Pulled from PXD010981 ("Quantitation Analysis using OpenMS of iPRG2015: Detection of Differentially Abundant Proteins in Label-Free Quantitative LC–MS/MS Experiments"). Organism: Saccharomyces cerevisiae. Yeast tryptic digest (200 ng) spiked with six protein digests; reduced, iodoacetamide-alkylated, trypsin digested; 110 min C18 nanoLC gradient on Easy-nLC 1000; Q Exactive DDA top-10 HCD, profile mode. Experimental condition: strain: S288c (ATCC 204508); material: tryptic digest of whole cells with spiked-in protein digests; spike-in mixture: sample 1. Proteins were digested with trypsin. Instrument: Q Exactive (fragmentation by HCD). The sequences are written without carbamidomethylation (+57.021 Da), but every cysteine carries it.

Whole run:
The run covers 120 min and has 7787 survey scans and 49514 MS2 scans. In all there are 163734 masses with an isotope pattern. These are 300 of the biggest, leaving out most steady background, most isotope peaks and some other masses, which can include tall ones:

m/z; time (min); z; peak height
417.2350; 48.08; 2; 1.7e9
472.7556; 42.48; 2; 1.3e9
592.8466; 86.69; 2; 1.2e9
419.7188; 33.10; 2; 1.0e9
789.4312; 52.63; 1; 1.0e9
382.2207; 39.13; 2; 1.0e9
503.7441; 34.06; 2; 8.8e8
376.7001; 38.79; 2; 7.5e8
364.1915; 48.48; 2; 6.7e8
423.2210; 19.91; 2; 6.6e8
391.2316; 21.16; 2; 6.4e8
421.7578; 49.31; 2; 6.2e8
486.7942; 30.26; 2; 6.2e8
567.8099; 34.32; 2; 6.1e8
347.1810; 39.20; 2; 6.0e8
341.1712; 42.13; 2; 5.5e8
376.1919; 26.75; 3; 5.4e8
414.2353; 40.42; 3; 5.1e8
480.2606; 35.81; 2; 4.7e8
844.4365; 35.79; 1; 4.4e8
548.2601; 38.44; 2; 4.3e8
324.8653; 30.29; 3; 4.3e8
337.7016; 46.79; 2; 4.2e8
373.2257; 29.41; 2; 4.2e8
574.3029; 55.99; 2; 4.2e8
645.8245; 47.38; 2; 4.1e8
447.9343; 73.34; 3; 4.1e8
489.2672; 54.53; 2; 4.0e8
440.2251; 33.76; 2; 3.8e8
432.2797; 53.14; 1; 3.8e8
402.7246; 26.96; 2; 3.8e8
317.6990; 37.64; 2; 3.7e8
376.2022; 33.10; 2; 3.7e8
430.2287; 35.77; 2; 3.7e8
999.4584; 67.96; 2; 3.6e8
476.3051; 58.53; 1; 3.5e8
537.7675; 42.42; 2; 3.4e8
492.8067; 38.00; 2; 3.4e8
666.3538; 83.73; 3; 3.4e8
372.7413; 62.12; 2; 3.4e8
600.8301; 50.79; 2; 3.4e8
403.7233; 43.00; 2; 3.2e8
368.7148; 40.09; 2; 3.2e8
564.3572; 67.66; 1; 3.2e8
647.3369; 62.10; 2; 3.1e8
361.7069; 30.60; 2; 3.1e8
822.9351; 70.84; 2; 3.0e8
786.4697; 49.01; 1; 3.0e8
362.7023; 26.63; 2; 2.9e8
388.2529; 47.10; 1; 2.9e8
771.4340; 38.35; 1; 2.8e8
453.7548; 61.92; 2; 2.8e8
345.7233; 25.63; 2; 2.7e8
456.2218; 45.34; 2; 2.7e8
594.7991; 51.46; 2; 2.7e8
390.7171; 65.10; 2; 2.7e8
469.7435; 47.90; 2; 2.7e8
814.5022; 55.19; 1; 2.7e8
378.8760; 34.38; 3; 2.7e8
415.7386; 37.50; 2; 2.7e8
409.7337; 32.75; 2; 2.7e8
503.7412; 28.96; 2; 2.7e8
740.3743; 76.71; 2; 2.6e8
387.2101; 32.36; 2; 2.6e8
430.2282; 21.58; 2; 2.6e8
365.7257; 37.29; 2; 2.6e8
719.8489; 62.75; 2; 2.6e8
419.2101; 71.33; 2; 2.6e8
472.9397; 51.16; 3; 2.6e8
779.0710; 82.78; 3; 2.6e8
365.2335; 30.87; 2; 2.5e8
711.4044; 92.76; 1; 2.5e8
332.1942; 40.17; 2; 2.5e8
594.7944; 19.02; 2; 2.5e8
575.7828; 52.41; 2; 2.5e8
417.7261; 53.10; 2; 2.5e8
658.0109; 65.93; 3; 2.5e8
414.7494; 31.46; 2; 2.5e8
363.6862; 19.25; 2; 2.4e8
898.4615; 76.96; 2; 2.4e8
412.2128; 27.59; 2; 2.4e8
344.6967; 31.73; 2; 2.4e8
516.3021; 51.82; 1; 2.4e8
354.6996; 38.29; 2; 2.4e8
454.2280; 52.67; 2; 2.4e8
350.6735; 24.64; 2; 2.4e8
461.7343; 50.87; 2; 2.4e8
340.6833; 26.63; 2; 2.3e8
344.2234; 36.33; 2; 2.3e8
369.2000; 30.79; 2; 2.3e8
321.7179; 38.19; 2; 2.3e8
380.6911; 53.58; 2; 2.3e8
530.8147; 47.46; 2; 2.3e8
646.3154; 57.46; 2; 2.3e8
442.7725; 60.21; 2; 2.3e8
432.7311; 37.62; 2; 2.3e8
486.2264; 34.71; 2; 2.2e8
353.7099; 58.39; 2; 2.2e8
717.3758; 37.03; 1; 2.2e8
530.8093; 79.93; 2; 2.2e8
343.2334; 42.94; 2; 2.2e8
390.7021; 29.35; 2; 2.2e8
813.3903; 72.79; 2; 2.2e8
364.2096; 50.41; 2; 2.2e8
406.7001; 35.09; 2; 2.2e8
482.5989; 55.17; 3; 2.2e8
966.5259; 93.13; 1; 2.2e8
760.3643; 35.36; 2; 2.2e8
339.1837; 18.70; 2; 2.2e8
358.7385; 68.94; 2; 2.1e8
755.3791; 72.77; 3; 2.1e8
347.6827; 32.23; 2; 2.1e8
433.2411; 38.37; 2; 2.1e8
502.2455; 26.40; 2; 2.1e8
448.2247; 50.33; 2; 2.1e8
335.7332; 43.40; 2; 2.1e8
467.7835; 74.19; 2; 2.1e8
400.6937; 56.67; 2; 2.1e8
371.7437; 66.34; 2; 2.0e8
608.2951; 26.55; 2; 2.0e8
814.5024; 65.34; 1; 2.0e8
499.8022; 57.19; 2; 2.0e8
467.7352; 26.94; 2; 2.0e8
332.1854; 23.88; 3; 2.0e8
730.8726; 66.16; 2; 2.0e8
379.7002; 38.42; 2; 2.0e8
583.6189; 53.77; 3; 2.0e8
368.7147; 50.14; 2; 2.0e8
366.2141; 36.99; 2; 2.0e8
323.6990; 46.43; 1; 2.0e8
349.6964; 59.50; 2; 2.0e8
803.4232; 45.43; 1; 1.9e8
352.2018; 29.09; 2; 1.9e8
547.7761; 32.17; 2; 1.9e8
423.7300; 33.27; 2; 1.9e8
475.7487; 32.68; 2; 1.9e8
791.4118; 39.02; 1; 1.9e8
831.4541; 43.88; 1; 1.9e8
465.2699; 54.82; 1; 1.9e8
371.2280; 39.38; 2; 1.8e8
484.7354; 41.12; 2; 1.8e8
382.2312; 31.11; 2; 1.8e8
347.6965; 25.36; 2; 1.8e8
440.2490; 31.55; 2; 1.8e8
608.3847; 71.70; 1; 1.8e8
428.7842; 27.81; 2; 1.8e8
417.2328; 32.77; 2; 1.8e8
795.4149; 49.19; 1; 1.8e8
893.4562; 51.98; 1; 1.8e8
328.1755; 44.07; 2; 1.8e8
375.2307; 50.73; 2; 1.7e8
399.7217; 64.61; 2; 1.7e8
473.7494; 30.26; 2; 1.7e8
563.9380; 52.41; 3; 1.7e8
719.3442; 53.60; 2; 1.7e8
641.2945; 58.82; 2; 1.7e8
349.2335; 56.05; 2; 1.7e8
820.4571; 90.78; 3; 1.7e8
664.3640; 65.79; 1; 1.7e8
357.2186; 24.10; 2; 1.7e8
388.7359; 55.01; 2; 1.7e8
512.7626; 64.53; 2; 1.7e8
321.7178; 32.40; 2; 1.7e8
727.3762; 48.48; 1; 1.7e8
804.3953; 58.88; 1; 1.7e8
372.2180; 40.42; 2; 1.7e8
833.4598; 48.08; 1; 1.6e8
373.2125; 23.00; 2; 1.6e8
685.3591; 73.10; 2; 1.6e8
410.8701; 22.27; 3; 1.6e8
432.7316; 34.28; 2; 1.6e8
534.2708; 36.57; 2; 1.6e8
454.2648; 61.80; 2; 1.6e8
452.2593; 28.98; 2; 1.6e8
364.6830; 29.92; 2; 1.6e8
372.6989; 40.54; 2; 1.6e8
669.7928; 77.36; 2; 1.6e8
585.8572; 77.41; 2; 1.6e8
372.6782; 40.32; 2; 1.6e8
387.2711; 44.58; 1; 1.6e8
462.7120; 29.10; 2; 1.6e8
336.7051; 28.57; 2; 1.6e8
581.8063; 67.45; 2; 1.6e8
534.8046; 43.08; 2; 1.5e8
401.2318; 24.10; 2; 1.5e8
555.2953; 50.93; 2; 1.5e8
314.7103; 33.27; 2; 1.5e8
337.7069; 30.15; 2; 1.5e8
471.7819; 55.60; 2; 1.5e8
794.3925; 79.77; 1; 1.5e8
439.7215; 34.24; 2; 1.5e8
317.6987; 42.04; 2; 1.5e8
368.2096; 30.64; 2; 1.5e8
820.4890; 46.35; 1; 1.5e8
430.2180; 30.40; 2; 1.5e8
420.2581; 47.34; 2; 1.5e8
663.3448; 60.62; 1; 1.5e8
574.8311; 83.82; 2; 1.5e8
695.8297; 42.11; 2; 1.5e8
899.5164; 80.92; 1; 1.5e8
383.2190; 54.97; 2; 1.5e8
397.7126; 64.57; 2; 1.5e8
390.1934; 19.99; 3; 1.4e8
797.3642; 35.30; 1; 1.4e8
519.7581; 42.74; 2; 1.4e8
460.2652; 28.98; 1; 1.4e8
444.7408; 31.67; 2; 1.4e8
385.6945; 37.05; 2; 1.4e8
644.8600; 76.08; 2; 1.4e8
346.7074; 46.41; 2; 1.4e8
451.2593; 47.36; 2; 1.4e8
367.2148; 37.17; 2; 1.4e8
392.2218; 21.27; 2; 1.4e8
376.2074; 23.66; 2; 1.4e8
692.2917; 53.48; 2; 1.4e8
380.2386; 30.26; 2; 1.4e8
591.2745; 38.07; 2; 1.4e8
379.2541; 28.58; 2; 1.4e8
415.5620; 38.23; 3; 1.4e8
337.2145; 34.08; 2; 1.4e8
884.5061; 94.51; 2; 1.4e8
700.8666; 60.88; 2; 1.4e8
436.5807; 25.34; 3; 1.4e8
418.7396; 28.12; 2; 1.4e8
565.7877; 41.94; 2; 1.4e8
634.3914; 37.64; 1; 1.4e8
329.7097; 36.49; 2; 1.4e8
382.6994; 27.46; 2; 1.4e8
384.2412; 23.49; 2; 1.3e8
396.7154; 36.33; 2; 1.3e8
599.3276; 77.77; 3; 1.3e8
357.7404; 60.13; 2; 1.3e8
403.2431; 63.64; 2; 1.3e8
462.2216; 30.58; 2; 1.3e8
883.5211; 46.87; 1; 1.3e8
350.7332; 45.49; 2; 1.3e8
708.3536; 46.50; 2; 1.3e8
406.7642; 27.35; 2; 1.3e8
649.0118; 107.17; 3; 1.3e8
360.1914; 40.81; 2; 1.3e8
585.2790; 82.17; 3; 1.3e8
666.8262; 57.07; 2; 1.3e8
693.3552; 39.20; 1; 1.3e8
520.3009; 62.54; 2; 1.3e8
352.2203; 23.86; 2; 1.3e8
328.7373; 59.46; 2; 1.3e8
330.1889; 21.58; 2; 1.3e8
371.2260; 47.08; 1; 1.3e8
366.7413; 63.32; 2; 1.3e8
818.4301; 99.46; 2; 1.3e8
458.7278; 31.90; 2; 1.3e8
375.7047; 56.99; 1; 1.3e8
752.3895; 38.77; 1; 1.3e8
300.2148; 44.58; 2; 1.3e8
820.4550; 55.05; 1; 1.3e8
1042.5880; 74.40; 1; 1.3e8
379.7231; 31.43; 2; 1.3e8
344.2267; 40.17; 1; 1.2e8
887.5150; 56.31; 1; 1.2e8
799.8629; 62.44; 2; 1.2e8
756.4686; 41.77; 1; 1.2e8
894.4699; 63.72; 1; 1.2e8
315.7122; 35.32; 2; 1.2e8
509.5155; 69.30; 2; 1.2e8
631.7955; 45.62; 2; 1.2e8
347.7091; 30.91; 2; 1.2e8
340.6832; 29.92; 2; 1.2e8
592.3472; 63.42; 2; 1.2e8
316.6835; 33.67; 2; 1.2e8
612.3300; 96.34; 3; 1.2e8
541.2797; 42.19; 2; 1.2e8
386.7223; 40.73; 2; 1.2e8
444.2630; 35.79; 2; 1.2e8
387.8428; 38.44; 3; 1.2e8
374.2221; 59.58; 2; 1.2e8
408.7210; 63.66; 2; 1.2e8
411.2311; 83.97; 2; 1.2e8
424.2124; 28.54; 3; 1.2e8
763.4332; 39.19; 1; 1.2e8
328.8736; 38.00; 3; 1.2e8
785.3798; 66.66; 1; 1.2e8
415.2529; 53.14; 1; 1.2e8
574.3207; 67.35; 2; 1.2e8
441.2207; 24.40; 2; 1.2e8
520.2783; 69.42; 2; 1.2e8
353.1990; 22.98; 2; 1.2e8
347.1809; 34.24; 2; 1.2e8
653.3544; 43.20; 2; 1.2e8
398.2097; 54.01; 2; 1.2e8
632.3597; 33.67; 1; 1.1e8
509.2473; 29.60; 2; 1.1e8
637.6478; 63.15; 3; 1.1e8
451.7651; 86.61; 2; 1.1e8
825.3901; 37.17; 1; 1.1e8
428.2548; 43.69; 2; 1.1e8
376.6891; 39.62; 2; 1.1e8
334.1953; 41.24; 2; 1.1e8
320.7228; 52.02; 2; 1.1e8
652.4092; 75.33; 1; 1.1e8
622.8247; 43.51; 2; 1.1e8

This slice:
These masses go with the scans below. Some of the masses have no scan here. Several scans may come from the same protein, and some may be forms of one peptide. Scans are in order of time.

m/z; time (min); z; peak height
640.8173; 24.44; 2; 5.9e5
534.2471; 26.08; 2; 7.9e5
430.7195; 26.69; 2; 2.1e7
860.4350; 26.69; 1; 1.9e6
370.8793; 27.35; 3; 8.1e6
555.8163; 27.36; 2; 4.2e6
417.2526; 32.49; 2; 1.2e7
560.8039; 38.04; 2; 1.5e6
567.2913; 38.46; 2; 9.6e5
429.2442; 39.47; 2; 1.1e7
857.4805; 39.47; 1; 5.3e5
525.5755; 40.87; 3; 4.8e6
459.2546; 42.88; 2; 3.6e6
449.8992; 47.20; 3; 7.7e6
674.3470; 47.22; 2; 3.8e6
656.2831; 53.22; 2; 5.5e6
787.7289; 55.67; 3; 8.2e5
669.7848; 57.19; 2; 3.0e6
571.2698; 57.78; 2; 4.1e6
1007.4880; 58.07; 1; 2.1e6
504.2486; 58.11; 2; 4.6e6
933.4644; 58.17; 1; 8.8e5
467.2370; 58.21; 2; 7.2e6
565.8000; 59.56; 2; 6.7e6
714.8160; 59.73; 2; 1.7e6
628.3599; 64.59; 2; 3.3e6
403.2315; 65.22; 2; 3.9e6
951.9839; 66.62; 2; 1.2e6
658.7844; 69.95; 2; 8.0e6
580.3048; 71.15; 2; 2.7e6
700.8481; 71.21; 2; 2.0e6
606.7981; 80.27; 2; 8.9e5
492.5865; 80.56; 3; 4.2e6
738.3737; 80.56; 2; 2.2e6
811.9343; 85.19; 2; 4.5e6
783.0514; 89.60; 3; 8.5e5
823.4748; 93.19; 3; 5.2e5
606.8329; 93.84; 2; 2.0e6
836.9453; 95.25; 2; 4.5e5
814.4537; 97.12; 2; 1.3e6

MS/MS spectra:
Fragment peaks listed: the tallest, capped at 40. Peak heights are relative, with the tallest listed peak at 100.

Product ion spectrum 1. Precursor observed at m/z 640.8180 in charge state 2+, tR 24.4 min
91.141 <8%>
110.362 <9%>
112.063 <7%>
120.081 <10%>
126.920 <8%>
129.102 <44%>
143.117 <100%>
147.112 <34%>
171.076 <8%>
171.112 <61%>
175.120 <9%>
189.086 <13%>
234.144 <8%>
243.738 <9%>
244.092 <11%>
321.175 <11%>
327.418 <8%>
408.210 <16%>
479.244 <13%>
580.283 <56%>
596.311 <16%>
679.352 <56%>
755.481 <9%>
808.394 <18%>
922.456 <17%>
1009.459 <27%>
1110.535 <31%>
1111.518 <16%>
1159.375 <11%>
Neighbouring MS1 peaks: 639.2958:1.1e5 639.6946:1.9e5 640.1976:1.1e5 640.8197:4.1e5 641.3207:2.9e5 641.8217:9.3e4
Best hit: AVTSNEVTASSSK (near certain)
Peak labels:
129.102 → y1-H2O
143.117 → a2
147.112 → y1
171.076 → int(TS-H2O)
171.112 → b2
189.086 → int(TS)
234.144 → y2
244.092 → int(NE)
321.175 → y3
408.210 → y4
479.244 → y5
580.283 → y6
679.352 → y7
808.394 → y8
922.456 → y9
1110.535 → y11

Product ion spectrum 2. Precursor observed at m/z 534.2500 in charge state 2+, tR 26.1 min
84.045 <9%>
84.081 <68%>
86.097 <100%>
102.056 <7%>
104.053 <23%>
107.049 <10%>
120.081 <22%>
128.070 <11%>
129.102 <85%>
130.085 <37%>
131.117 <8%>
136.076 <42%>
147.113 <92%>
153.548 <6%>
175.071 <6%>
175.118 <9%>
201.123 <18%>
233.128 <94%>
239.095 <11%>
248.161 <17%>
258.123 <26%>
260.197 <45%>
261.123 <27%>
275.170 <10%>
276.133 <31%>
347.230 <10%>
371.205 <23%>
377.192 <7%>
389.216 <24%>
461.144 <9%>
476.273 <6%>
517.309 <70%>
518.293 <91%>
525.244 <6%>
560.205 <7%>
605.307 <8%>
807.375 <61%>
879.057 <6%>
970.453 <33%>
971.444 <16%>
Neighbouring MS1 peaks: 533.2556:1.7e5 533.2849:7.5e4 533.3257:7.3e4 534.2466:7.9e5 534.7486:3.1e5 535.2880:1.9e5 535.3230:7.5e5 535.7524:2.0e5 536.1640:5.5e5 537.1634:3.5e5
Best hit: PYSDEEVTK (near certain)
Peak labels:
84.045 → immonium E-H2O
84.081 → immonium K-NH3
102.056 → immonium E
129.102 → y1-H2O
130.085 → y1-NH3
136.076 → immonium Y
147.113 → y1
233.128 → a2
248.161 → y2
261.123 → b2
347.230 → y3
476.273 → y4
525.244 → precursor-H2O²⁺
605.307 → y5
807.375 → y7
970.453 → y8

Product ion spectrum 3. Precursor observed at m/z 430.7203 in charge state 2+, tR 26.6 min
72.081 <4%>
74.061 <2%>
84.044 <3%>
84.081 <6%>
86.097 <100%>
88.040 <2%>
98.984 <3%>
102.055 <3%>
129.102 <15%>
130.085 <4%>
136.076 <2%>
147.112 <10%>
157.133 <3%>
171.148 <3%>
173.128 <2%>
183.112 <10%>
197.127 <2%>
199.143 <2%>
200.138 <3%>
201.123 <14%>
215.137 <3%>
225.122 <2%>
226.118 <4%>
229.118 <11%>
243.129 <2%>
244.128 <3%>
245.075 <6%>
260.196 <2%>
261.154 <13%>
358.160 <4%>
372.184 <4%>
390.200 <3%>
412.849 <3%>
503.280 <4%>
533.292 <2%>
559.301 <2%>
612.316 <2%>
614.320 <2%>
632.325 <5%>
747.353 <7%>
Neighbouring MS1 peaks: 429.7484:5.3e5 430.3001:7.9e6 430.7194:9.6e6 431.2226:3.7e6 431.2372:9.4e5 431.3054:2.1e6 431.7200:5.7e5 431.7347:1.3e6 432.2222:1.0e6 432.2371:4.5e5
Best hit: LDELENK (near certain)
Peak labels:
84.044 → immonium E-H2O
84.081 → immonium K-NH3
86.097 → immonium L/I
88.040 → immonium D
102.055 → immonium E
129.102 → y1-H2O
130.085 → y1-NH3
147.112 → y1
201.123 → a2
229.118 → b2
244.128 → y2-NH3
245.075 → int(DE)
261.154 → y2
358.160 → b3
372.184 → y3-H2O
390.200 → y3
503.280 → y4
614.320 → y5-H2O
632.325 → y5
747.353 → y6

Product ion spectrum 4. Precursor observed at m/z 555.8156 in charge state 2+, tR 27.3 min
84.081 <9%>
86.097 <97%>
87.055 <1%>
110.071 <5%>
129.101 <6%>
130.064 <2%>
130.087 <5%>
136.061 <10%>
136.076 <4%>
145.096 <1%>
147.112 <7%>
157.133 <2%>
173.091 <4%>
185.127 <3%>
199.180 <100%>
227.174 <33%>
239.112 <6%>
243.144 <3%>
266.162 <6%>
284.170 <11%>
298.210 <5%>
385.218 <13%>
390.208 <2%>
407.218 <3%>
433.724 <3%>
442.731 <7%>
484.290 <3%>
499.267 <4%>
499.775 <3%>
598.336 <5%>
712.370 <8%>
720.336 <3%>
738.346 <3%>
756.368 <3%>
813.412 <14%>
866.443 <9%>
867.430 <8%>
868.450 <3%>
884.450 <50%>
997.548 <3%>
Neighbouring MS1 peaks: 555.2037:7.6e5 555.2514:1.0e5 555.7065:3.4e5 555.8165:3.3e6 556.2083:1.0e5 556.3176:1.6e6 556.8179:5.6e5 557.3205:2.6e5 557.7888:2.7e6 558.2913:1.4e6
Best hit: LIATNNVTHK (near certain)
Peak labels:
84.081 → immonium K-NH3
86.097 → immonium L/I
87.055 → immonium N
110.071 → immonium H
129.101 → y1-H2O
130.087 → y1-NH3
145.096 → int(AT-CO)
147.112 → y1
157.133 → int(IA-CO)
173.091 → int(AT)
185.127 → int(IA)
199.180 → a2
227.174 → b2
239.112 → int(TH)
266.162 → y2-H2O
284.170 → y2
298.210 → b3
385.218 → y3
407.218 → y7²⁺
433.724 → y8-H2O²⁺
442.731 → y8²⁺
484.290 → y4
499.267 → y9²⁺
598.336 → y5
712.370 → y6
813.412 → y7
866.443 → y8-H2O
867.430 → y8-NH3
884.450 → y8
997.548 → y9

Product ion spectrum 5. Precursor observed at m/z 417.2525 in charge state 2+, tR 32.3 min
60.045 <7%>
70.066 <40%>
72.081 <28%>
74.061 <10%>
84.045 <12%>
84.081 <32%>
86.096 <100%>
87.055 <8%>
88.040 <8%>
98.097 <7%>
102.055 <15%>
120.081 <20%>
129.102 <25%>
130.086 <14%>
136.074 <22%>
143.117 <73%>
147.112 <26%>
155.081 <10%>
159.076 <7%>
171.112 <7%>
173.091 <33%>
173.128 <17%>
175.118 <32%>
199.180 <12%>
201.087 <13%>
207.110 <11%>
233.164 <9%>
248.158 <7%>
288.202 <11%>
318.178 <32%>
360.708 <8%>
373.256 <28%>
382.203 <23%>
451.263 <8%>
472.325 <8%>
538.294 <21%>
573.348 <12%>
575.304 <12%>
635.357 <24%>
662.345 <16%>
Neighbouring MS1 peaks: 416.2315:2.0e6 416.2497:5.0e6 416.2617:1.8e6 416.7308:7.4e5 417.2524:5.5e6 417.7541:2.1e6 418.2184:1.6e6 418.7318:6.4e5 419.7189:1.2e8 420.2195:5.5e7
Best hit: none found

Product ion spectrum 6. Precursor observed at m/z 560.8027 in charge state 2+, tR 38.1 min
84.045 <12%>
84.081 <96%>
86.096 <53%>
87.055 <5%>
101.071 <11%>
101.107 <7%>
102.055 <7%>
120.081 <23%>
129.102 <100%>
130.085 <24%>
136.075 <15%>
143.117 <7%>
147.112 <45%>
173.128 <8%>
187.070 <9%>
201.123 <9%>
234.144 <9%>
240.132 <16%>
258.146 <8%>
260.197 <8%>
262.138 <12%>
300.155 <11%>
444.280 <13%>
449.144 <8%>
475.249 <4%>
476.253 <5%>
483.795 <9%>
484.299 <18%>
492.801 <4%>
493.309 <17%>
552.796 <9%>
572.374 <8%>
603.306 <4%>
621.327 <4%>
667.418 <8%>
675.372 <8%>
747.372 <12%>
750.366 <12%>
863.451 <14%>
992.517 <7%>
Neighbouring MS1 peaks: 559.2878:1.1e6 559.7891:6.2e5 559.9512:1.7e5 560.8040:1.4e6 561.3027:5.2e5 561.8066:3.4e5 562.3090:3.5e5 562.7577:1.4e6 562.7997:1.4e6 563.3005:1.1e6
Best hit: KELFQNVDK (near certain)
Peak labels:
84.045 → immonium E-H2O
84.081 → immonium K-NH3
86.096 → immonium L/I
87.055 → immonium N
101.071 → immonium Q
101.107 → a1
102.055 → immonium E
120.081 → immonium F
129.102 → y1-H2O
130.085 → y1-NH3
147.112 → y1
240.132 → b2-H2O
258.146 → b2
262.138 → y2
475.249 → y4
603.306 → y5
750.366 → y6
863.451 → y7
992.517 → y8

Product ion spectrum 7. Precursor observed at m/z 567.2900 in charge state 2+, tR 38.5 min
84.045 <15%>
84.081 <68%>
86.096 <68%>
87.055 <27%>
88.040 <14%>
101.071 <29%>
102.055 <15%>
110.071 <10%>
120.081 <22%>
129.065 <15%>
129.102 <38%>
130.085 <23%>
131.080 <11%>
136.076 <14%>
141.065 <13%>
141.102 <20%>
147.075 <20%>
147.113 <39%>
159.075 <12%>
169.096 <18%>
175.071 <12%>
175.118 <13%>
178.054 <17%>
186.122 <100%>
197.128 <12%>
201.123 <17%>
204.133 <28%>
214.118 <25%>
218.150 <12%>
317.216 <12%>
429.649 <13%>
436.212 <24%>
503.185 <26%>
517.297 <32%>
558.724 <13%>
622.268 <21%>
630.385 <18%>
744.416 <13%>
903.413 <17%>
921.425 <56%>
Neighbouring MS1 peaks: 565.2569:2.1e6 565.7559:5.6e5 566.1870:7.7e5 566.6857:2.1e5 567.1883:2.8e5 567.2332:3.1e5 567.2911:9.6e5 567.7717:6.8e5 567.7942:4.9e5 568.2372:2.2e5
Best hit: SSNTDAQLLGK (near certain)
Peak labels:
84.045 → immonium Q-NH3
84.081 → immonium K-NH3
86.096 → immonium L/I
87.055 → immonium N
88.040 → immonium D
101.071 → immonium Q
129.102 → y1-H2O
130.085 → y1-NH3
147.075 → a2
147.113 → y1
175.071 → b2
186.122 → y2-H2O
204.133 → y2
317.216 → y3
744.416 → y7

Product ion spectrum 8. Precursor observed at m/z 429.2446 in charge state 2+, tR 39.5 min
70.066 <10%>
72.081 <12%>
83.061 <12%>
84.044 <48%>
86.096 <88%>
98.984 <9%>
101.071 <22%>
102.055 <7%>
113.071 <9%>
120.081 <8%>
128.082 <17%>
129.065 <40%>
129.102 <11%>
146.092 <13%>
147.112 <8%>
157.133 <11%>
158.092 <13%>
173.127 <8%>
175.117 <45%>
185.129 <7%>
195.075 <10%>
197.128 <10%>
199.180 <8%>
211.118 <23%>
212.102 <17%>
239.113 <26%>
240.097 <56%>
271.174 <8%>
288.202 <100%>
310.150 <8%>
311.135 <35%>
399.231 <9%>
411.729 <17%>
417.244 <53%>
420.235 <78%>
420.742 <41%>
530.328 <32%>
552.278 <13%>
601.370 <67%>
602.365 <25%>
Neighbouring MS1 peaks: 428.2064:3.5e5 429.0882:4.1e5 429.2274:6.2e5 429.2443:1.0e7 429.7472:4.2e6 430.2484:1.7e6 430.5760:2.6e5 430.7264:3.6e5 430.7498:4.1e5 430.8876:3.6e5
Best hit: QQALELR (near certain)
Peak labels:
84.044 → immonium E-H2O
86.096 → immonium L/I
101.071 → a1
102.055 → immonium E
157.133 → int(AL-CO)
158.092 → y1-NH3
175.117 → y1
185.129 → int(AL)
239.113 → b2-H2O
240.097 → b2-NH3
271.174 → y2-NH3
288.202 → y2
310.150 → b3-H2O
311.135 → b3-NH3
399.231 → y3-H2O
417.244 → y3
420.235 → precursor-H2O²⁺
530.328 → y4
552.278 → b5-H2O
601.370 → y5

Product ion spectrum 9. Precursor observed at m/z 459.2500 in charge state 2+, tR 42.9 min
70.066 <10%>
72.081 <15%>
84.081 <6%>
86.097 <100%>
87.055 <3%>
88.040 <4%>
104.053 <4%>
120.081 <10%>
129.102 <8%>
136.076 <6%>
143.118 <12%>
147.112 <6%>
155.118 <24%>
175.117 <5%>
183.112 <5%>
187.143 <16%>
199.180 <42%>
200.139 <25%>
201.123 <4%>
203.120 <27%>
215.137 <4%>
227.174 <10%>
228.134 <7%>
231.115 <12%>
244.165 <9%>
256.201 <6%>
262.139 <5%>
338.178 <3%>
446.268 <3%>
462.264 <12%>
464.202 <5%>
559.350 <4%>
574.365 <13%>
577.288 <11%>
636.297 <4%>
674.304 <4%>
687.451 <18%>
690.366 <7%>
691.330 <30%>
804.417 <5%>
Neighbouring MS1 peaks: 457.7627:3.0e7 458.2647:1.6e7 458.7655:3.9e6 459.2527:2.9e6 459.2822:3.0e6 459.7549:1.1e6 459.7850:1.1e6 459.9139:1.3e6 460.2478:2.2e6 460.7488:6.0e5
Best hit: NIILSDDK (near certain)
Peak labels:
84.081 → immonium K-NH3
86.097 → immonium L/I
87.055 → a1
88.040 → immonium D
129.102 → y1-H2O
147.112 → y1
200.139 → a2
228.134 → b2
262.139 → y2
464.202 → y4
577.288 → y5
690.366 → y6

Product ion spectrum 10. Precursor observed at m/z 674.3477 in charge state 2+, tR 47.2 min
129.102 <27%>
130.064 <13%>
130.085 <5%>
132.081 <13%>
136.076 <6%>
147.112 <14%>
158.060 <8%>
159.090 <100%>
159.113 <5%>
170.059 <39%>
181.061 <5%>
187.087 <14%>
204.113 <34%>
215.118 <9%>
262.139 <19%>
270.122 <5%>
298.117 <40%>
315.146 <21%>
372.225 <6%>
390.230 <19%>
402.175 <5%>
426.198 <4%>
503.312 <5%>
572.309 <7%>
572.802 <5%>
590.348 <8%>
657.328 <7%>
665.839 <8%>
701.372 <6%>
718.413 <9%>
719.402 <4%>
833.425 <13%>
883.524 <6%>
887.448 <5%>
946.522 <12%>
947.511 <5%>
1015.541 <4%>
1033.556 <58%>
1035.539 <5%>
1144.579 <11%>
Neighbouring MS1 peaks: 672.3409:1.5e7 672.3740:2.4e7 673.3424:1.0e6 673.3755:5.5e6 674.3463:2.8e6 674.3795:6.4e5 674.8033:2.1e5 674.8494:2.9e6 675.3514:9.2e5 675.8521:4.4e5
Best hit: WQSLDQSIKDK (near certain)
Peak labels:
129.102 → y1-H2O
130.085 → y1-NH3
147.112 → y1
159.090 → immonium W
262.139 → y2
298.117 → b2-NH3
315.146 → b2
372.225 → y3-H2O
390.230 → y3
402.175 → b3
503.312 → y4
572.309 → y10-H2O²⁺
572.802 → y10-NH3²⁺
590.348 → y5
665.839 → precursor-NH3²⁺
701.372 → y6-NH3
718.413 → y6
833.425 → y7
946.522 → y8
1015.541 → y9-H2O
1033.556 → y9
1144.579 → y10-NH3

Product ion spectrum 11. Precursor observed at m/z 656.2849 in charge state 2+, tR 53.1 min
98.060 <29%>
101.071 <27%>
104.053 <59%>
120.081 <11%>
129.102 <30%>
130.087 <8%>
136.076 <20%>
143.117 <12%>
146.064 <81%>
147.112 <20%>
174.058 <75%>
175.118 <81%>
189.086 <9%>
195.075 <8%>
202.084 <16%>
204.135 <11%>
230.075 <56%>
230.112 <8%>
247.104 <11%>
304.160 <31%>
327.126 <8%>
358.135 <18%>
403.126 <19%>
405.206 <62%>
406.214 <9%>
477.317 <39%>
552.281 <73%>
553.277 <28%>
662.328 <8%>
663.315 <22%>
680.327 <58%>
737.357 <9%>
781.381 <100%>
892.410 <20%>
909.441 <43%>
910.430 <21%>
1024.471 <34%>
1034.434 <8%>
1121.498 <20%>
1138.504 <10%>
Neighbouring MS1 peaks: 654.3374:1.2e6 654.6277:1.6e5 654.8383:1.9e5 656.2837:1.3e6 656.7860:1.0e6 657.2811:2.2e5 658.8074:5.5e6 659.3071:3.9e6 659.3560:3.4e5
Best hit: [+42.0106]-MNDQTQFTER (near certain)
Peak labels:
101.071 → immonium Q
104.053 → immonium M
120.081 → immonium F
146.064 → a1
174.058 → b1
175.118 → y1
230.075 → int(ND)
230.112 → int(QT)
304.160 → y2
358.135 → int(NDQ)
403.126 → b3
405.206 → y3
552.281 → y4
662.328 → y5-H2O
663.315 → y5-NH3
680.327 → y5
781.381 → y6
892.410 → y7-NH3
909.441 → y7
1024.471 → y8
1121.498 → y9-NH3
1138.504 → y9

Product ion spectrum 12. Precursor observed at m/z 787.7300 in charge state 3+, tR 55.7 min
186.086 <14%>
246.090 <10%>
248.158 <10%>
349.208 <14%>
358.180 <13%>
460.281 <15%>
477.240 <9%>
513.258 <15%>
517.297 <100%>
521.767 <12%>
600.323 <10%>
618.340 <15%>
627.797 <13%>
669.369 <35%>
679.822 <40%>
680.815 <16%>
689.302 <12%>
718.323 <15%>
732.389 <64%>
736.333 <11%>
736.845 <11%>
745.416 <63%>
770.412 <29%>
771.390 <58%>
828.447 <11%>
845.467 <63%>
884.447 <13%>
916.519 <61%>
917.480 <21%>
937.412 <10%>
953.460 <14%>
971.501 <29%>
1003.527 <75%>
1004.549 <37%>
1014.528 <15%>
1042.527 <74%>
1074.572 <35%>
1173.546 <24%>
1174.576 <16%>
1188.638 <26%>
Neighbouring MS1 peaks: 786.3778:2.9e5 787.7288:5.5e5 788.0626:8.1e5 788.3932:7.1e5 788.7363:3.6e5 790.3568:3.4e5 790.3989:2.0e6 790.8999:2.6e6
Best hit: SNRPTITGGSAMNASALNTPATTK (near certain)
Peak labels:
186.086 → int(NA)
246.090 → int(MN)
248.158 → y2
349.208 → y3
358.180 → b3
477.240 → b10-H2O²⁺
513.258 → b11-NH3²⁺
517.297 → y5
521.767 → b11²⁺
618.340 → y6
669.369 → b6
679.822 → b14²⁺
732.389 → y7
770.412 → b7
828.447 → y8-NH3
845.467 → y8
884.447 → b9
916.519 → y9
971.501 → b10
1003.527 → y10
1014.528 → a11
1042.527 → b11
1074.572 → y11
1173.546 → b12
1188.638 → y12

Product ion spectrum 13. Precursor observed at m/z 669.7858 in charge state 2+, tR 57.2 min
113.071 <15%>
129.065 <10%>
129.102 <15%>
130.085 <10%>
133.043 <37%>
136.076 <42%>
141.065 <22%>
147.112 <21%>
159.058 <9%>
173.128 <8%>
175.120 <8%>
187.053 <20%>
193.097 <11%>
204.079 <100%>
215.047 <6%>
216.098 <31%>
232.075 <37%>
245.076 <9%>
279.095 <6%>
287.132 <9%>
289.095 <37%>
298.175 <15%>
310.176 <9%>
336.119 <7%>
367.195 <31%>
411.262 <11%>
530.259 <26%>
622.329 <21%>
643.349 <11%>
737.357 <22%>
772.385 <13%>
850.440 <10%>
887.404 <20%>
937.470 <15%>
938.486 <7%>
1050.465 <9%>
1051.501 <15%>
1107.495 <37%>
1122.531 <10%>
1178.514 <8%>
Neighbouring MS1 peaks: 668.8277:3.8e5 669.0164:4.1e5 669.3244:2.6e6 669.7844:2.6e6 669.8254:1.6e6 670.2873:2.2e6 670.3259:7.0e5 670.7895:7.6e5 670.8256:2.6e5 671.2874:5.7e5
Best hit: CAGYDELYGYK (near certain)
Peak labels:
129.065 → int(AG)
129.102 → y1-H2O
130.085 → y1-NH3
133.043 → a1
136.076 → immonium Y
147.112 → y1
204.079 → a2
232.075 → b2
245.076 → int(DE)
279.095 → int(YD)
289.095 → b3
310.176 → y2
336.119 → int(GYD)
367.195 → y3
530.259 → y4
643.349 → y5
772.385 → y6
887.404 → y7
1050.465 → y8
1107.495 → y9
1178.514 → y10

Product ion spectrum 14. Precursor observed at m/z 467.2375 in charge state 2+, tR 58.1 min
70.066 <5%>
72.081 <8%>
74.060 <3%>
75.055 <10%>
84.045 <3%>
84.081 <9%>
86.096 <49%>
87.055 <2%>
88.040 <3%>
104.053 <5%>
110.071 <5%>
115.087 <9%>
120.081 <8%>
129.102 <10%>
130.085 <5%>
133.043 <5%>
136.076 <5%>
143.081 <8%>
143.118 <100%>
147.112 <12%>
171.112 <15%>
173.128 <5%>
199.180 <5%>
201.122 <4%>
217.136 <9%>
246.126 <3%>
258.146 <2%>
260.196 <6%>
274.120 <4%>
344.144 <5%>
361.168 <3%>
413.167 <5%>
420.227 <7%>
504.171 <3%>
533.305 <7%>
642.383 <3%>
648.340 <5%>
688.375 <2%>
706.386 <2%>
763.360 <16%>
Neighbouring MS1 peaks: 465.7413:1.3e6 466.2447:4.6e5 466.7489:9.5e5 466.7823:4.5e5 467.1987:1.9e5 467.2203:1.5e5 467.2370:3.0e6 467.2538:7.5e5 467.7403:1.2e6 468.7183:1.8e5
Best hit: GIDDLCLK (near certain)
Peak labels:
84.081 → immonium K-NH3
86.096 → immonium L/I
88.040 → immonium D
129.102 → y1-H2O
130.085 → y1-NH3
133.043 → immonium C(cam)
143.118 → a2
147.112 → y1
171.112 → b2
246.126 → int(LC-CO)
258.146 → a3
260.196 → y2
274.120 → int(LC)
344.144 → int(IDD)
420.227 → y3
504.171 → int(DDLC)
533.305 → y4
648.340 → y5
763.360 → y6

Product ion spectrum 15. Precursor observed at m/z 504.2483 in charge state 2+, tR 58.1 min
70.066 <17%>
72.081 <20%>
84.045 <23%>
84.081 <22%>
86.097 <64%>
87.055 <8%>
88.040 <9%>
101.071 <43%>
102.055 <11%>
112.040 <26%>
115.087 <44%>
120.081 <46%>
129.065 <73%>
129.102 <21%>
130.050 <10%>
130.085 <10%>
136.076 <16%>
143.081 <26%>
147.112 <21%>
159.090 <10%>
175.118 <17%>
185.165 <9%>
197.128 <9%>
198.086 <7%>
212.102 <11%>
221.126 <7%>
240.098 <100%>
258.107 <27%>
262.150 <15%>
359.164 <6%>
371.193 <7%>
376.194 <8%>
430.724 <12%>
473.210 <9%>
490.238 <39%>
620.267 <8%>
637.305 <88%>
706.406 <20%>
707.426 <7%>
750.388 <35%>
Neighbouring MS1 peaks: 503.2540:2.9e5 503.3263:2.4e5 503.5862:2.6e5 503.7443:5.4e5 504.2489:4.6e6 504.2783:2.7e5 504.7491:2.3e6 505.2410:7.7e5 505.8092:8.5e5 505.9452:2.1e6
Best hit: [+42.0106]-SQLFNNSR (near certain)
Peak labels:
84.045 → immonium Q-NH3
86.097 → immonium L/I
87.055 → immonium N
101.071 → immonium Q
102.055 → a1
120.081 → immonium F
130.050 → b1
175.118 → y1
240.098 → b2-H2O
258.107 → b2
262.150 → y2
359.164 → y3-NH3
371.193 → b3
376.194 → y3
430.724 → y7-H2O²⁺
473.210 → y4-NH3
490.238 → y4
620.267 → y5-NH3
637.305 → y5
750.388 → y6

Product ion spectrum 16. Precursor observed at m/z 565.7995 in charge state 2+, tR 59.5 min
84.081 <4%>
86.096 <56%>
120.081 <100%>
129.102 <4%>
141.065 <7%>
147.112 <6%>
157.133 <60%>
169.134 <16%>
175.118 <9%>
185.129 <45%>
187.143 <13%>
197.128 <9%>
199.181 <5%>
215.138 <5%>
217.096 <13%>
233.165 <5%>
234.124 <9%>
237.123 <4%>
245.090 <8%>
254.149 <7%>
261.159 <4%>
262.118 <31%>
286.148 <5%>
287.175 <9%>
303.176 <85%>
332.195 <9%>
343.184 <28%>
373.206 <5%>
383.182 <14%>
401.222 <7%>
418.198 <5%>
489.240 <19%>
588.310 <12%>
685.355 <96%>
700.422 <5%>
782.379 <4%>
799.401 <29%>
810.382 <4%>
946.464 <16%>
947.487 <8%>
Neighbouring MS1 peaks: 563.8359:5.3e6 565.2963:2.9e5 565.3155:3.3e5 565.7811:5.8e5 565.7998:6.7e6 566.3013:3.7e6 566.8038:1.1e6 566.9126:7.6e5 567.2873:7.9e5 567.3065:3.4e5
Best hit: ALFNPVADQR (near certain)
Peak labels:
86.096 → immonium L/I
120.081 → immonium F
157.133 → a2
169.134 → int(PV-CO)
175.118 → y1
185.129 → b2
197.128 → int(PV)
233.165 → int(LF-CO)
234.124 → int(FN-CO)
261.159 → int(LF)
262.118 → int(FN)
286.148 → y2-NH3
303.176 → y2
332.195 → b3
343.184 → y6²⁺
418.198 → y3
489.240 → y4
588.310 → y5
685.355 → y6
782.379 → y7-NH3
799.401 → y7
946.464 → y8

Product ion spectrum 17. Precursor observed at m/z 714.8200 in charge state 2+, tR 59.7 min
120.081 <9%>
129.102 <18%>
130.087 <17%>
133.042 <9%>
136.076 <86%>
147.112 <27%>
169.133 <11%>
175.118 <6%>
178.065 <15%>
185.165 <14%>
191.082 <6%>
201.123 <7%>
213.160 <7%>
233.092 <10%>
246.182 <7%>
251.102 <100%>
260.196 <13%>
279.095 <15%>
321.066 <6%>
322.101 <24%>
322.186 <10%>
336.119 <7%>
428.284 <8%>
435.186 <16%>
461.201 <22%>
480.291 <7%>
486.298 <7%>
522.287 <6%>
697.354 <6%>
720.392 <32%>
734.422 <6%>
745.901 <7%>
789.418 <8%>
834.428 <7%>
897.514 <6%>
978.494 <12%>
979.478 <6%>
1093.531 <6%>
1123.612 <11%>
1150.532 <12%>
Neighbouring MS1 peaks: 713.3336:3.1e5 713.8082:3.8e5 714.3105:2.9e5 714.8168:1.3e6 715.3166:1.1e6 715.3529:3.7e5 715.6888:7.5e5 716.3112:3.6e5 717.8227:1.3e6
Best hit: DYGDGSNPTFDIK (very likely)
Peak labels:
120.081 → immonium F
129.102 → y1-H2O
130.087 → y1-NH3
136.076 → immonium Y
147.112 → y1
251.102 → a2
260.196 → y2
279.095 → b2
336.119 → b3
461.201 → int(PTFD)
522.287 → y4
720.392 → y6
834.428 → y7
978.494 → y9
1093.531 → y10
1150.532 → y11

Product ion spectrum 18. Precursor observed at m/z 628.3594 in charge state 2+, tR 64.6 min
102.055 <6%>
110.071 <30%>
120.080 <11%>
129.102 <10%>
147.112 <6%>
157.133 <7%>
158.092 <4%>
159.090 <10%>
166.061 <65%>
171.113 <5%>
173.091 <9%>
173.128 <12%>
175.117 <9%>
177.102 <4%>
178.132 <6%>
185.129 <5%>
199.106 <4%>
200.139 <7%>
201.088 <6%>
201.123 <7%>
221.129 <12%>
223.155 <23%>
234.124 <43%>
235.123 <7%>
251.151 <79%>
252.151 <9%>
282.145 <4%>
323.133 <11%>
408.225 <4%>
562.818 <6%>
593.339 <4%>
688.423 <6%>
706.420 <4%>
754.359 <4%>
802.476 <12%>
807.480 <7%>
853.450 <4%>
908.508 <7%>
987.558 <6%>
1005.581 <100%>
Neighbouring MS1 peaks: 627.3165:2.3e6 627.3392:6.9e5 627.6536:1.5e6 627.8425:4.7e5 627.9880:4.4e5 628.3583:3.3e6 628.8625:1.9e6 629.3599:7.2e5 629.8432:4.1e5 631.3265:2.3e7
Best hit: IHPTTIITGFR (near certain)
Peak labels:
110.071 → immonium H
120.080 → immonium F
158.092 → y1-NH3
171.113 → int(PT-CO)
175.117 → y1
199.106 → int(PT)
223.155 → a2
251.151 → b2
562.818 → y10-H2O²⁺
593.339 → y5
688.423 → y6-H2O
706.420 → y6
807.480 → y7
908.508 → y8
987.558 → y9-H2O
1005.581 → y9

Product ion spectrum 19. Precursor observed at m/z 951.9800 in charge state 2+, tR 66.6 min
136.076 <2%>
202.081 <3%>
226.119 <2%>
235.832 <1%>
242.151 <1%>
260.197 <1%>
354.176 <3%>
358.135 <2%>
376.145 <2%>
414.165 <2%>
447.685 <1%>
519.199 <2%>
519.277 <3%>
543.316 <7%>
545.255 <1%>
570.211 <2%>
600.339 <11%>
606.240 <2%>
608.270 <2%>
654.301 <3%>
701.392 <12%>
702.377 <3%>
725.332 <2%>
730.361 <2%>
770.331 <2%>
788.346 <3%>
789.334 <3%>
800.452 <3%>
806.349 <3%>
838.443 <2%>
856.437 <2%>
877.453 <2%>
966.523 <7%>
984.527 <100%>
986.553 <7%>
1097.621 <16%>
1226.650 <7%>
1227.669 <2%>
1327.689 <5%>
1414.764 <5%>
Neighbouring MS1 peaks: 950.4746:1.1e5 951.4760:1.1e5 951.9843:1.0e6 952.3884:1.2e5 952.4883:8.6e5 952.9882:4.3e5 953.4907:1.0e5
Best hit: ISSSNSTEIPSVTGPDALK (near certain)
Peak labels:
202.081 → int(SN)
260.197 → y2
376.145 → int(SSSN)
543.316 → y5
600.339 → y6
701.392 → y7
788.346 → b8-H2O
789.334 → b8-NH3
800.452 → y8
806.349 → b8
966.523 → y10-H2O
984.527 → y10
1097.621 → y11
1226.650 → y12
1327.689 → y13
1414.764 → y14

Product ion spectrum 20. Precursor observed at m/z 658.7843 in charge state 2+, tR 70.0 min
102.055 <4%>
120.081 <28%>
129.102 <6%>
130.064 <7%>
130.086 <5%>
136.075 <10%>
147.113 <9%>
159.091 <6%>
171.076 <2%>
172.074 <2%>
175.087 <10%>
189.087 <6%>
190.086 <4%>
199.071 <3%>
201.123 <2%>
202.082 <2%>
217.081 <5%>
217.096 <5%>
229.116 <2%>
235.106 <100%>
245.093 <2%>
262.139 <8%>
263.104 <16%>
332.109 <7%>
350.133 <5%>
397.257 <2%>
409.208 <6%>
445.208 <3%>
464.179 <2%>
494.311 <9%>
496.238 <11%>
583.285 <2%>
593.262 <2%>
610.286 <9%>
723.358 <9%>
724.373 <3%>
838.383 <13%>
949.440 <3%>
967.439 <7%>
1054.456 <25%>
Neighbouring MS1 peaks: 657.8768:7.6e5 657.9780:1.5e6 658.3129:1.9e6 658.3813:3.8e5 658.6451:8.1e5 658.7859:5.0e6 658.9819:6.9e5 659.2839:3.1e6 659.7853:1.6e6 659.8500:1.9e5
Best hit: DFSEDLNSFDK (near certain)
Peak labels:
102.055 → immonium E
120.081 → immonium F
129.102 → y1-H2O
130.086 → y1-NH3
147.113 → y1
189.087 → int(SE-CO)
199.071 → int(SE-H2O)
201.123 → int(DL-CO)
202.082 → int(NS)
217.081 → int(SE)
229.116 → int(DL)
235.106 → a2
245.093 → b2-H2O
262.139 → y2
263.104 → b2
332.109 → int(SED)
350.133 → b3
409.208 → y3
464.179 → int(NSFD)
496.238 → y4
593.262 → y5-NH3
610.286 → y5
723.358 → y6
838.383 → y7
949.440 → y8-H2O
967.439 → y8
1054.456 → y9

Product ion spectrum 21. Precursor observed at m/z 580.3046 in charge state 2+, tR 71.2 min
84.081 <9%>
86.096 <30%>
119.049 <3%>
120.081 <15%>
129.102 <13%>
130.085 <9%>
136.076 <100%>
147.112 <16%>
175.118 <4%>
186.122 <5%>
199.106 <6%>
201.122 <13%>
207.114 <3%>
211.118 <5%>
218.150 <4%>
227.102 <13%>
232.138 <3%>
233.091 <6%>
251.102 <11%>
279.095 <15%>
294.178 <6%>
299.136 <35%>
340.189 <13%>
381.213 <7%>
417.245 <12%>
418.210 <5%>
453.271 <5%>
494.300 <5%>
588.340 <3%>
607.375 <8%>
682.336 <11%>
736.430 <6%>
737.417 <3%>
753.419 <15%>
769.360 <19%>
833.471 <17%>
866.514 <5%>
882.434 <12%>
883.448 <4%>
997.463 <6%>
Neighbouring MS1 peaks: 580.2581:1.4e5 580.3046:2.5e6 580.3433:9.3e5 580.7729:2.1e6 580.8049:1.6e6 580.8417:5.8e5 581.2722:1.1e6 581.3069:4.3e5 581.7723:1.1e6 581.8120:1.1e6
Best hit: YYPELLYAK (near certain)
Peak labels:
84.081 → immonium K-NH3
86.096 → immonium L/I
129.102 → y1-H2O
130.085 → y1-NH3
136.076 → immonium Y
147.112 → y1
199.106 → int(PE-CO)
201.122 → y2-NH3
218.150 → y2
227.102 → int(PE)
299.136 → a2
340.189 → int(PEL)
381.213 → y3
417.245 → y7²⁺
453.271 → int(PELL)
494.300 → y4
607.375 → y5
736.430 → y6
833.471 → y7

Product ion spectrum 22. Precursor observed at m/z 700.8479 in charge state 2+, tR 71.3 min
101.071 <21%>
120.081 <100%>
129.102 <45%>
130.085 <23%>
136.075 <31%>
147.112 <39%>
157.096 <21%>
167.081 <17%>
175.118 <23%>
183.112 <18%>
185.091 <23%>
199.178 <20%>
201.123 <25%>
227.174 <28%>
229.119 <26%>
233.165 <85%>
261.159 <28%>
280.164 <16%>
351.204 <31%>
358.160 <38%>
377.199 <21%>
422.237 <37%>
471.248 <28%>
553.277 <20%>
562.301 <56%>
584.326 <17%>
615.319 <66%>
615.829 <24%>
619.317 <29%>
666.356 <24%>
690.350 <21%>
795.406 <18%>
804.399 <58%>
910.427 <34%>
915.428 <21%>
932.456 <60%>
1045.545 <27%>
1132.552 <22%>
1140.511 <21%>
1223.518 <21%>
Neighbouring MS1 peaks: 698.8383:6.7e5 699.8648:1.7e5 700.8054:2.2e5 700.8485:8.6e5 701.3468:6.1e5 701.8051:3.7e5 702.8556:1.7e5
Best hit: GNPSLQNALEMAR (very likely)
Peak labels:
101.071 → immonium Q
175.118 → y1
377.199 → y3
615.319 → y11²⁺
619.317 → y5
690.350 → y6
804.399 → y7
915.428 → y8-NH3
932.456 → y8
1045.545 → y9
1132.552 → y10

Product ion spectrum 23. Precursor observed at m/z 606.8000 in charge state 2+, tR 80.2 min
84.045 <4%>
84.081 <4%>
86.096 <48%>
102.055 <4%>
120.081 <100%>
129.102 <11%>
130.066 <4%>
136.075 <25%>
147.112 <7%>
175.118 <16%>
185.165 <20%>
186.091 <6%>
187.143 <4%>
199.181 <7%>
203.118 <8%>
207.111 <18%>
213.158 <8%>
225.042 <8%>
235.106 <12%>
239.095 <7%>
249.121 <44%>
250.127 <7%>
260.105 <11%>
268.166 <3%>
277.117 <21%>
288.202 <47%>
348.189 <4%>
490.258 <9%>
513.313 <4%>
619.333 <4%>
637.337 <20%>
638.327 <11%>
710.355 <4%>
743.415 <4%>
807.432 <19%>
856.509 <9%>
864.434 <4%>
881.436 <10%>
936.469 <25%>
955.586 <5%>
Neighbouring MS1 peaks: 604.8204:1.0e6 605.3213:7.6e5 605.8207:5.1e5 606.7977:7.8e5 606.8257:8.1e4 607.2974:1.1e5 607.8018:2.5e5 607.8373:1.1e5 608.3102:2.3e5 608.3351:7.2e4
Best hit: FEEGIFSDLR (near certain)
Peak labels:
84.045 → immonium E-H2O
86.096 → immonium L/I
102.055 → immonium E
120.081 → immonium F
175.118 → y1
207.111 → int(FS-CO)
235.106 → int(FS)
249.121 → a2
277.117 → b2
288.202 → y2
348.189 → int(IFS)
490.258 → y4
807.432 → y7
936.469 → y8

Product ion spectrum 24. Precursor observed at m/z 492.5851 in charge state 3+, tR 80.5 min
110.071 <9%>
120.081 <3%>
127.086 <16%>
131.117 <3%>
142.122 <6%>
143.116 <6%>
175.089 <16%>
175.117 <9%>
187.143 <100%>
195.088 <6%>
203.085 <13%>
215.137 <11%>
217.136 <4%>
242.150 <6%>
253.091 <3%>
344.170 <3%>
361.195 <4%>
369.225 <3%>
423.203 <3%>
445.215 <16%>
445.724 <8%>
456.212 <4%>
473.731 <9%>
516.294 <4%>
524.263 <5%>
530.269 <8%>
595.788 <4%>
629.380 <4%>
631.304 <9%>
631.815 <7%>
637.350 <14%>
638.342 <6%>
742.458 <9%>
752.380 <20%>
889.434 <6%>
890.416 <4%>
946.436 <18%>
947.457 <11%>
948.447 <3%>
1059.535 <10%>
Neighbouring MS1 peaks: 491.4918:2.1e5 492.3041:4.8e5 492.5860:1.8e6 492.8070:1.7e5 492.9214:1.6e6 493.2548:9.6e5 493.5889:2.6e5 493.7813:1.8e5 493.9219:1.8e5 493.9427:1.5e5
Best hit: TIAMLGHDLYWR (near certain)
Peak labels:
110.071 → immonium H
175.089 → int(AM-CO)
175.117 → y1
187.143 → a2
195.088 → int(GH)
203.085 → int(AM)
215.137 → b2
253.091 → int(HD)
344.170 → y2-NH3
361.195 → y2
445.215 → y6²⁺
473.731 → y7²⁺
524.263 → y3
530.269 → y8²⁺
595.788 → y9²⁺
631.304 → y10²⁺
637.350 → y4
752.380 → y5
889.434 → y6
946.436 → y7
1059.535 → y8

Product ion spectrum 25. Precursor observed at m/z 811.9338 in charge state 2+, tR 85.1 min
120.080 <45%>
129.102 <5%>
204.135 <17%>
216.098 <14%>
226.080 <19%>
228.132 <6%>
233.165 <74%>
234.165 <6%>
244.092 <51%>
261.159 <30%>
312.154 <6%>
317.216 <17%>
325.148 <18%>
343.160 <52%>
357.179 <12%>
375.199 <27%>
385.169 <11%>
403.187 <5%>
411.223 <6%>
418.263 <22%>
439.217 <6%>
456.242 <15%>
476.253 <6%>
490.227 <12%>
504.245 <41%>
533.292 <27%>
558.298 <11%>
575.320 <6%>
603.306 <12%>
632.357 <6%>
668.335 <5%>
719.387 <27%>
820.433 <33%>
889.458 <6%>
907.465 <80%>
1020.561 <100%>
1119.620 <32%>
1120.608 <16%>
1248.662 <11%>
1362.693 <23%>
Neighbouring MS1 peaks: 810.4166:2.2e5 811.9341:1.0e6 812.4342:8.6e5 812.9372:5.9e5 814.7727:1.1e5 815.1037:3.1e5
Best hit: FINEVLSTSVDTLGK (near certain)
Peak labels:
120.080 → immonium F
129.102 → y1-H2O
204.135 → y2
216.098 → int(NE-CO)
226.080 → int(NE-H2O)
228.132 → int(IN)
233.165 → a2
244.092 → int(NE)
261.159 → b2
317.216 → y3
325.148 → int(NEV-H2O)
343.160 → int(NEV)
375.199 → b3
418.263 → y4
456.242 → int(INEV)
504.245 → b4
533.292 → y5
603.306 → b5
632.357 → y6
719.387 → y7
820.433 → y8
889.458 → y9-H2O
907.465 → y9
1020.561 → y10
1119.620 → y11
1248.662 → y12
1362.693 → y13

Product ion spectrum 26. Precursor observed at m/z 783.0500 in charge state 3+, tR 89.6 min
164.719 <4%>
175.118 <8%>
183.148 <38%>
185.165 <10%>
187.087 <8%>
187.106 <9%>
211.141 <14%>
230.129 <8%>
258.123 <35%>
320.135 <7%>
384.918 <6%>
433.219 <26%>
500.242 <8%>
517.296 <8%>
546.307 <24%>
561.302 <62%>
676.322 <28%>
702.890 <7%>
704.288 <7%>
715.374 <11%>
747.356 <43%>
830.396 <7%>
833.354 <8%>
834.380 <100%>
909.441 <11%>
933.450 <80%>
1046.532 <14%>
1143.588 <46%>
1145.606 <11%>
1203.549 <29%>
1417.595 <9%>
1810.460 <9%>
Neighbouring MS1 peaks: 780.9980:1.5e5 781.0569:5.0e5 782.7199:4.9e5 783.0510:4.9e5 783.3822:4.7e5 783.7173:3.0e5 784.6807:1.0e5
Best hit: AWLTKDPMMEPIVSADGLSER as its M+1 isotope (near certain)
Peak labels:
175.118 → y1
183.148 → int(PI-CO)
187.106 → int(VS)
211.141 → int(PI)
230.129 → a2
258.123 → b2
561.302 → y5
676.322 → y6
715.374 → b6
747.356 → y7
834.380 → y8
933.450 → y9
1046.532 → y10
1143.588 → y11
1203.549 → b10

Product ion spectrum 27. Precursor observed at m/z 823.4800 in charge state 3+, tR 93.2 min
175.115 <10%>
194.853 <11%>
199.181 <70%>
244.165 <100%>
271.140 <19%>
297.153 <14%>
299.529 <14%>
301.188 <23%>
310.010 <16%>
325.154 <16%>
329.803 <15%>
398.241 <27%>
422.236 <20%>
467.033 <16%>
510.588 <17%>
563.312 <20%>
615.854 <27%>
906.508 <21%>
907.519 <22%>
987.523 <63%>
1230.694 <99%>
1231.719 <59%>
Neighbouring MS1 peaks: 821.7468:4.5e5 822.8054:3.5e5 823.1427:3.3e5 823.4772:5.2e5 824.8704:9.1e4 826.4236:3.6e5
Best hit: unassigned

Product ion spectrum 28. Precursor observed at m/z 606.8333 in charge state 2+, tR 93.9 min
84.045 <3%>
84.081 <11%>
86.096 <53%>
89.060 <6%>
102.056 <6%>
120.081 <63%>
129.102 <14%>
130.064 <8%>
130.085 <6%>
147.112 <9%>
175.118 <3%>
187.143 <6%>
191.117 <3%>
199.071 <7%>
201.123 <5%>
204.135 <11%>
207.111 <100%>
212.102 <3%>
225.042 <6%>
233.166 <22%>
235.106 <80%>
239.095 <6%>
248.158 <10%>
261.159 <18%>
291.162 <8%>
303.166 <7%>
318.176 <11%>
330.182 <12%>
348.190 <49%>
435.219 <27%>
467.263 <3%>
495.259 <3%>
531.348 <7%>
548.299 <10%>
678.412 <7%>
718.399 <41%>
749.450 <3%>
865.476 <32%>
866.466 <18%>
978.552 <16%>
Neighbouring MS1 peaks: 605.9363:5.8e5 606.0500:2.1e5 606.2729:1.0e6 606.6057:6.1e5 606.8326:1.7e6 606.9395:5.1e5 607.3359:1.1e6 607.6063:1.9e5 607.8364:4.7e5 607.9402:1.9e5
Best hit: SFLFLGLSGSGK (near certain)
Peak labels:
84.081 → immonium K-NH3
86.096 → immonium L/I
120.081 → immonium F
129.102 → y1-H2O
130.085 → y1-NH3
147.112 → y1
201.123 → int(LS)
204.135 → y2
207.111 → a2
235.106 → b2
261.159 → int(FL)
291.162 → y3
303.166 → y7²⁺
330.182 → b3-H2O
348.190 → b3
435.219 → y5
467.263 → a4
495.259 → b4
548.299 → y6
718.399 → y8
865.476 → b8
978.552 → y10

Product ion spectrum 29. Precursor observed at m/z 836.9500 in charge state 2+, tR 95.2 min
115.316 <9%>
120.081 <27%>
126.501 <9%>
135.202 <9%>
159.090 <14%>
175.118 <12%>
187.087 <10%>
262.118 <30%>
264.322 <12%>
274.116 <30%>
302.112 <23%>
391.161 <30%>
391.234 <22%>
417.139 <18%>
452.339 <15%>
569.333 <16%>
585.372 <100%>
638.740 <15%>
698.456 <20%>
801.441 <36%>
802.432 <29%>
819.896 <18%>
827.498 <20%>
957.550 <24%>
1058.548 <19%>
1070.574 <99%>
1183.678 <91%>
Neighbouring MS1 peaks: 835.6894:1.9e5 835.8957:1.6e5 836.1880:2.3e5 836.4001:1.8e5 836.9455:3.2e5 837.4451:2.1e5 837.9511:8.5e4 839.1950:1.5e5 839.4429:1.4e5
Best hit: FNEVLNEEIPLLSR (near certain)
Peak labels:
120.081 → immonium F
175.118 → y1
262.118 → b2
391.161 → b3
585.372 → y5
698.456 → y6
827.498 → y7
1070.574 → y9
1183.678 → y10

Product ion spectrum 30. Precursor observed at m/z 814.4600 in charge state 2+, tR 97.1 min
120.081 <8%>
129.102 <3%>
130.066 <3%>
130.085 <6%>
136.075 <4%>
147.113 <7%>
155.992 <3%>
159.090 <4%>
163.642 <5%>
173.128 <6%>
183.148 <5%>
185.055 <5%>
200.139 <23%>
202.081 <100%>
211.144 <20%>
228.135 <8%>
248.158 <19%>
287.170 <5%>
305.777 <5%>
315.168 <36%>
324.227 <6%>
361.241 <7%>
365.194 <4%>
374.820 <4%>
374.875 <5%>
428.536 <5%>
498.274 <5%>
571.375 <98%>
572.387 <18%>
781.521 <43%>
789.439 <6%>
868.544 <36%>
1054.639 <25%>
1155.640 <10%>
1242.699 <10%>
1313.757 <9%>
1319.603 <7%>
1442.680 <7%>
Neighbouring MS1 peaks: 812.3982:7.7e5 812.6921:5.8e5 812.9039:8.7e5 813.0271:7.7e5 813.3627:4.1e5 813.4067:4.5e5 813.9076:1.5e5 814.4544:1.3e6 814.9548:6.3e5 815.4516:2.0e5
Best hit: SNIASTWSPIPLITK (very likely)
Peak labels:
129.102 → y1-H2O
130.085 → y1-NH3
147.113 → y1
159.090 → immonium W
183.148 → int(PI-CO)
185.055 → b2-NH3
200.139 → int(NI-CO)
202.081 → b2
211.144 → int(PI)
228.135 → int(NI)
248.158 → y2
287.170 → a3
315.168 → b3
324.227 → int(IPL)
361.241 → y3
571.375 → y5
781.521 → y7
868.544 → y8
1054.639 → y9
1242.699 → y11
1313.757 → y12

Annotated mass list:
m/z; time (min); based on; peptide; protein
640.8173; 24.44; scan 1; AVTSNEVTASSSK; CDC25
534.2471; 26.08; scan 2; PYSDEEVTK; MAE1
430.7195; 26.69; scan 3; LDELENK; HSP104
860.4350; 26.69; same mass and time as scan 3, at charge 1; LDELENK; HSP104
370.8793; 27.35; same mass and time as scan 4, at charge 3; LIATNNVTHK; YMR074C
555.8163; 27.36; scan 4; LIATNNVTHK; YMR074C
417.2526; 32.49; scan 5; not assigned; -
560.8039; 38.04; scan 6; KELFQNVDK; SFH5
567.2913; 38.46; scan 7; SSNTDAQLLGK; ECM21
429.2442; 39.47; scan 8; QQALELR; HSP104
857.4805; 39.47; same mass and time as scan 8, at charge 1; QQALELR; HSP104
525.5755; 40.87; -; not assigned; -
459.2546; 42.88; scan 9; NIILSDDK; HGH1
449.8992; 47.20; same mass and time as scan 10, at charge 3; WQSLDQSIKDK; ABF2
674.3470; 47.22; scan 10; WQSLDQSIKDK; ABF2
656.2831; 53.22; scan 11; [+42.0106]-MNDQTQFTER; HSP104
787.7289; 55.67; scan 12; SNRPTITGGSAMNASALNTPATTK; TAF12
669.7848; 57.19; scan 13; CAGYDELYGYK; SFH5
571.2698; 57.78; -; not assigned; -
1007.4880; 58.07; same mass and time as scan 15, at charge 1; [+42.0106]-SQLFNNSR; TCP1
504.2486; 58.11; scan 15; [+42.0106]-SQLFNNSR; TCP1
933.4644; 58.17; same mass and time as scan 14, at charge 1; GIDDLCLK; TCP1
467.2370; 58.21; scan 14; GIDDLCLK; TCP1
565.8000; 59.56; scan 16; ALFNPVADQR; TMA46
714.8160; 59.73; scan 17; DYGDGSNPTFDIK; TMA46
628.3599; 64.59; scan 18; IHPTTIITGFR; TCP1
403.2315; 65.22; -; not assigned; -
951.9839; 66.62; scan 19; ISSSNSTEIPSVTGPDALK; TAF12
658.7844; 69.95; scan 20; DFSEDLNSFDK; YMR074C
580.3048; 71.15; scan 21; YYPELLYAK; SFH5
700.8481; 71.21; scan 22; GNPSLQNALEMAR; -
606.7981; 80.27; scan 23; FEEGIFSDLR; STE12
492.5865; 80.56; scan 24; TIAMLGHDLYWR; CSR1
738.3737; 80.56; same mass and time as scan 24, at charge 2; TIAMLGHDLYWR; CSR1
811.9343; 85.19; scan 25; FINEVLSTSVDTLGK; TCP1
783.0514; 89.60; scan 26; AWLTKDPMMEPIVSADGLSER as its M+1 isotope; CDC36
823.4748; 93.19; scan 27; not assigned; -
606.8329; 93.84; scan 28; SFLFLGLSGSGK; HSP104
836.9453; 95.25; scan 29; FNEVLNEEIPLLSR; GRS2
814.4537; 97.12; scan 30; SNIASTWSPIPLITK; CDC25

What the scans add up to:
- Scans 1 and 30: 2 peptides of Cell division control protein 25 (CDC25, P04821). These scans cover residues 287-301 and 731-743 of its 1589 residues.
- Scans 3, 8, 11 and 28: 4 peptides of Heat shock protein 104 (HSP104, P31539). These scans cover residues 1-10, 142-148, 483-489 and 609-620 of its 908 residues.
- Scans 4 and 20: 2 peptides of Uncharacterized protein YMR074C (YMR074C, Q04773). These scans cover residues 79-88 and 119-129 of its 145 residues.
- Scans 6, 13 and 21: 3 peptides of Phosphatidylinositol transfer protein SFH5 (SFH5, P47008). These scans cover residues 27-37, 135-143 and 201-209 of its 294 residues.
- Scans 12 and 19: 2 peptides of SAGA complex/transcription factor TFIID complex subunit TAF12 (TAF12, Q03761). These scans cover residues 285-303 and 380-403 of its 539 residues.
- Scans 14, 15, 18 and 25: 4 peptides of T-complex protein 1 subunit alpha (TCP1, P12612). These scans cover residues 2-9, 120-130, 139-153 and 301-308 of its 559 residues.
- Scans 16 and 17: 2 peptides of Translation machinery-associated protein 46 (TMA46, Q12000). These scans cover residues 72-81 and 325-337 of its 345 residues.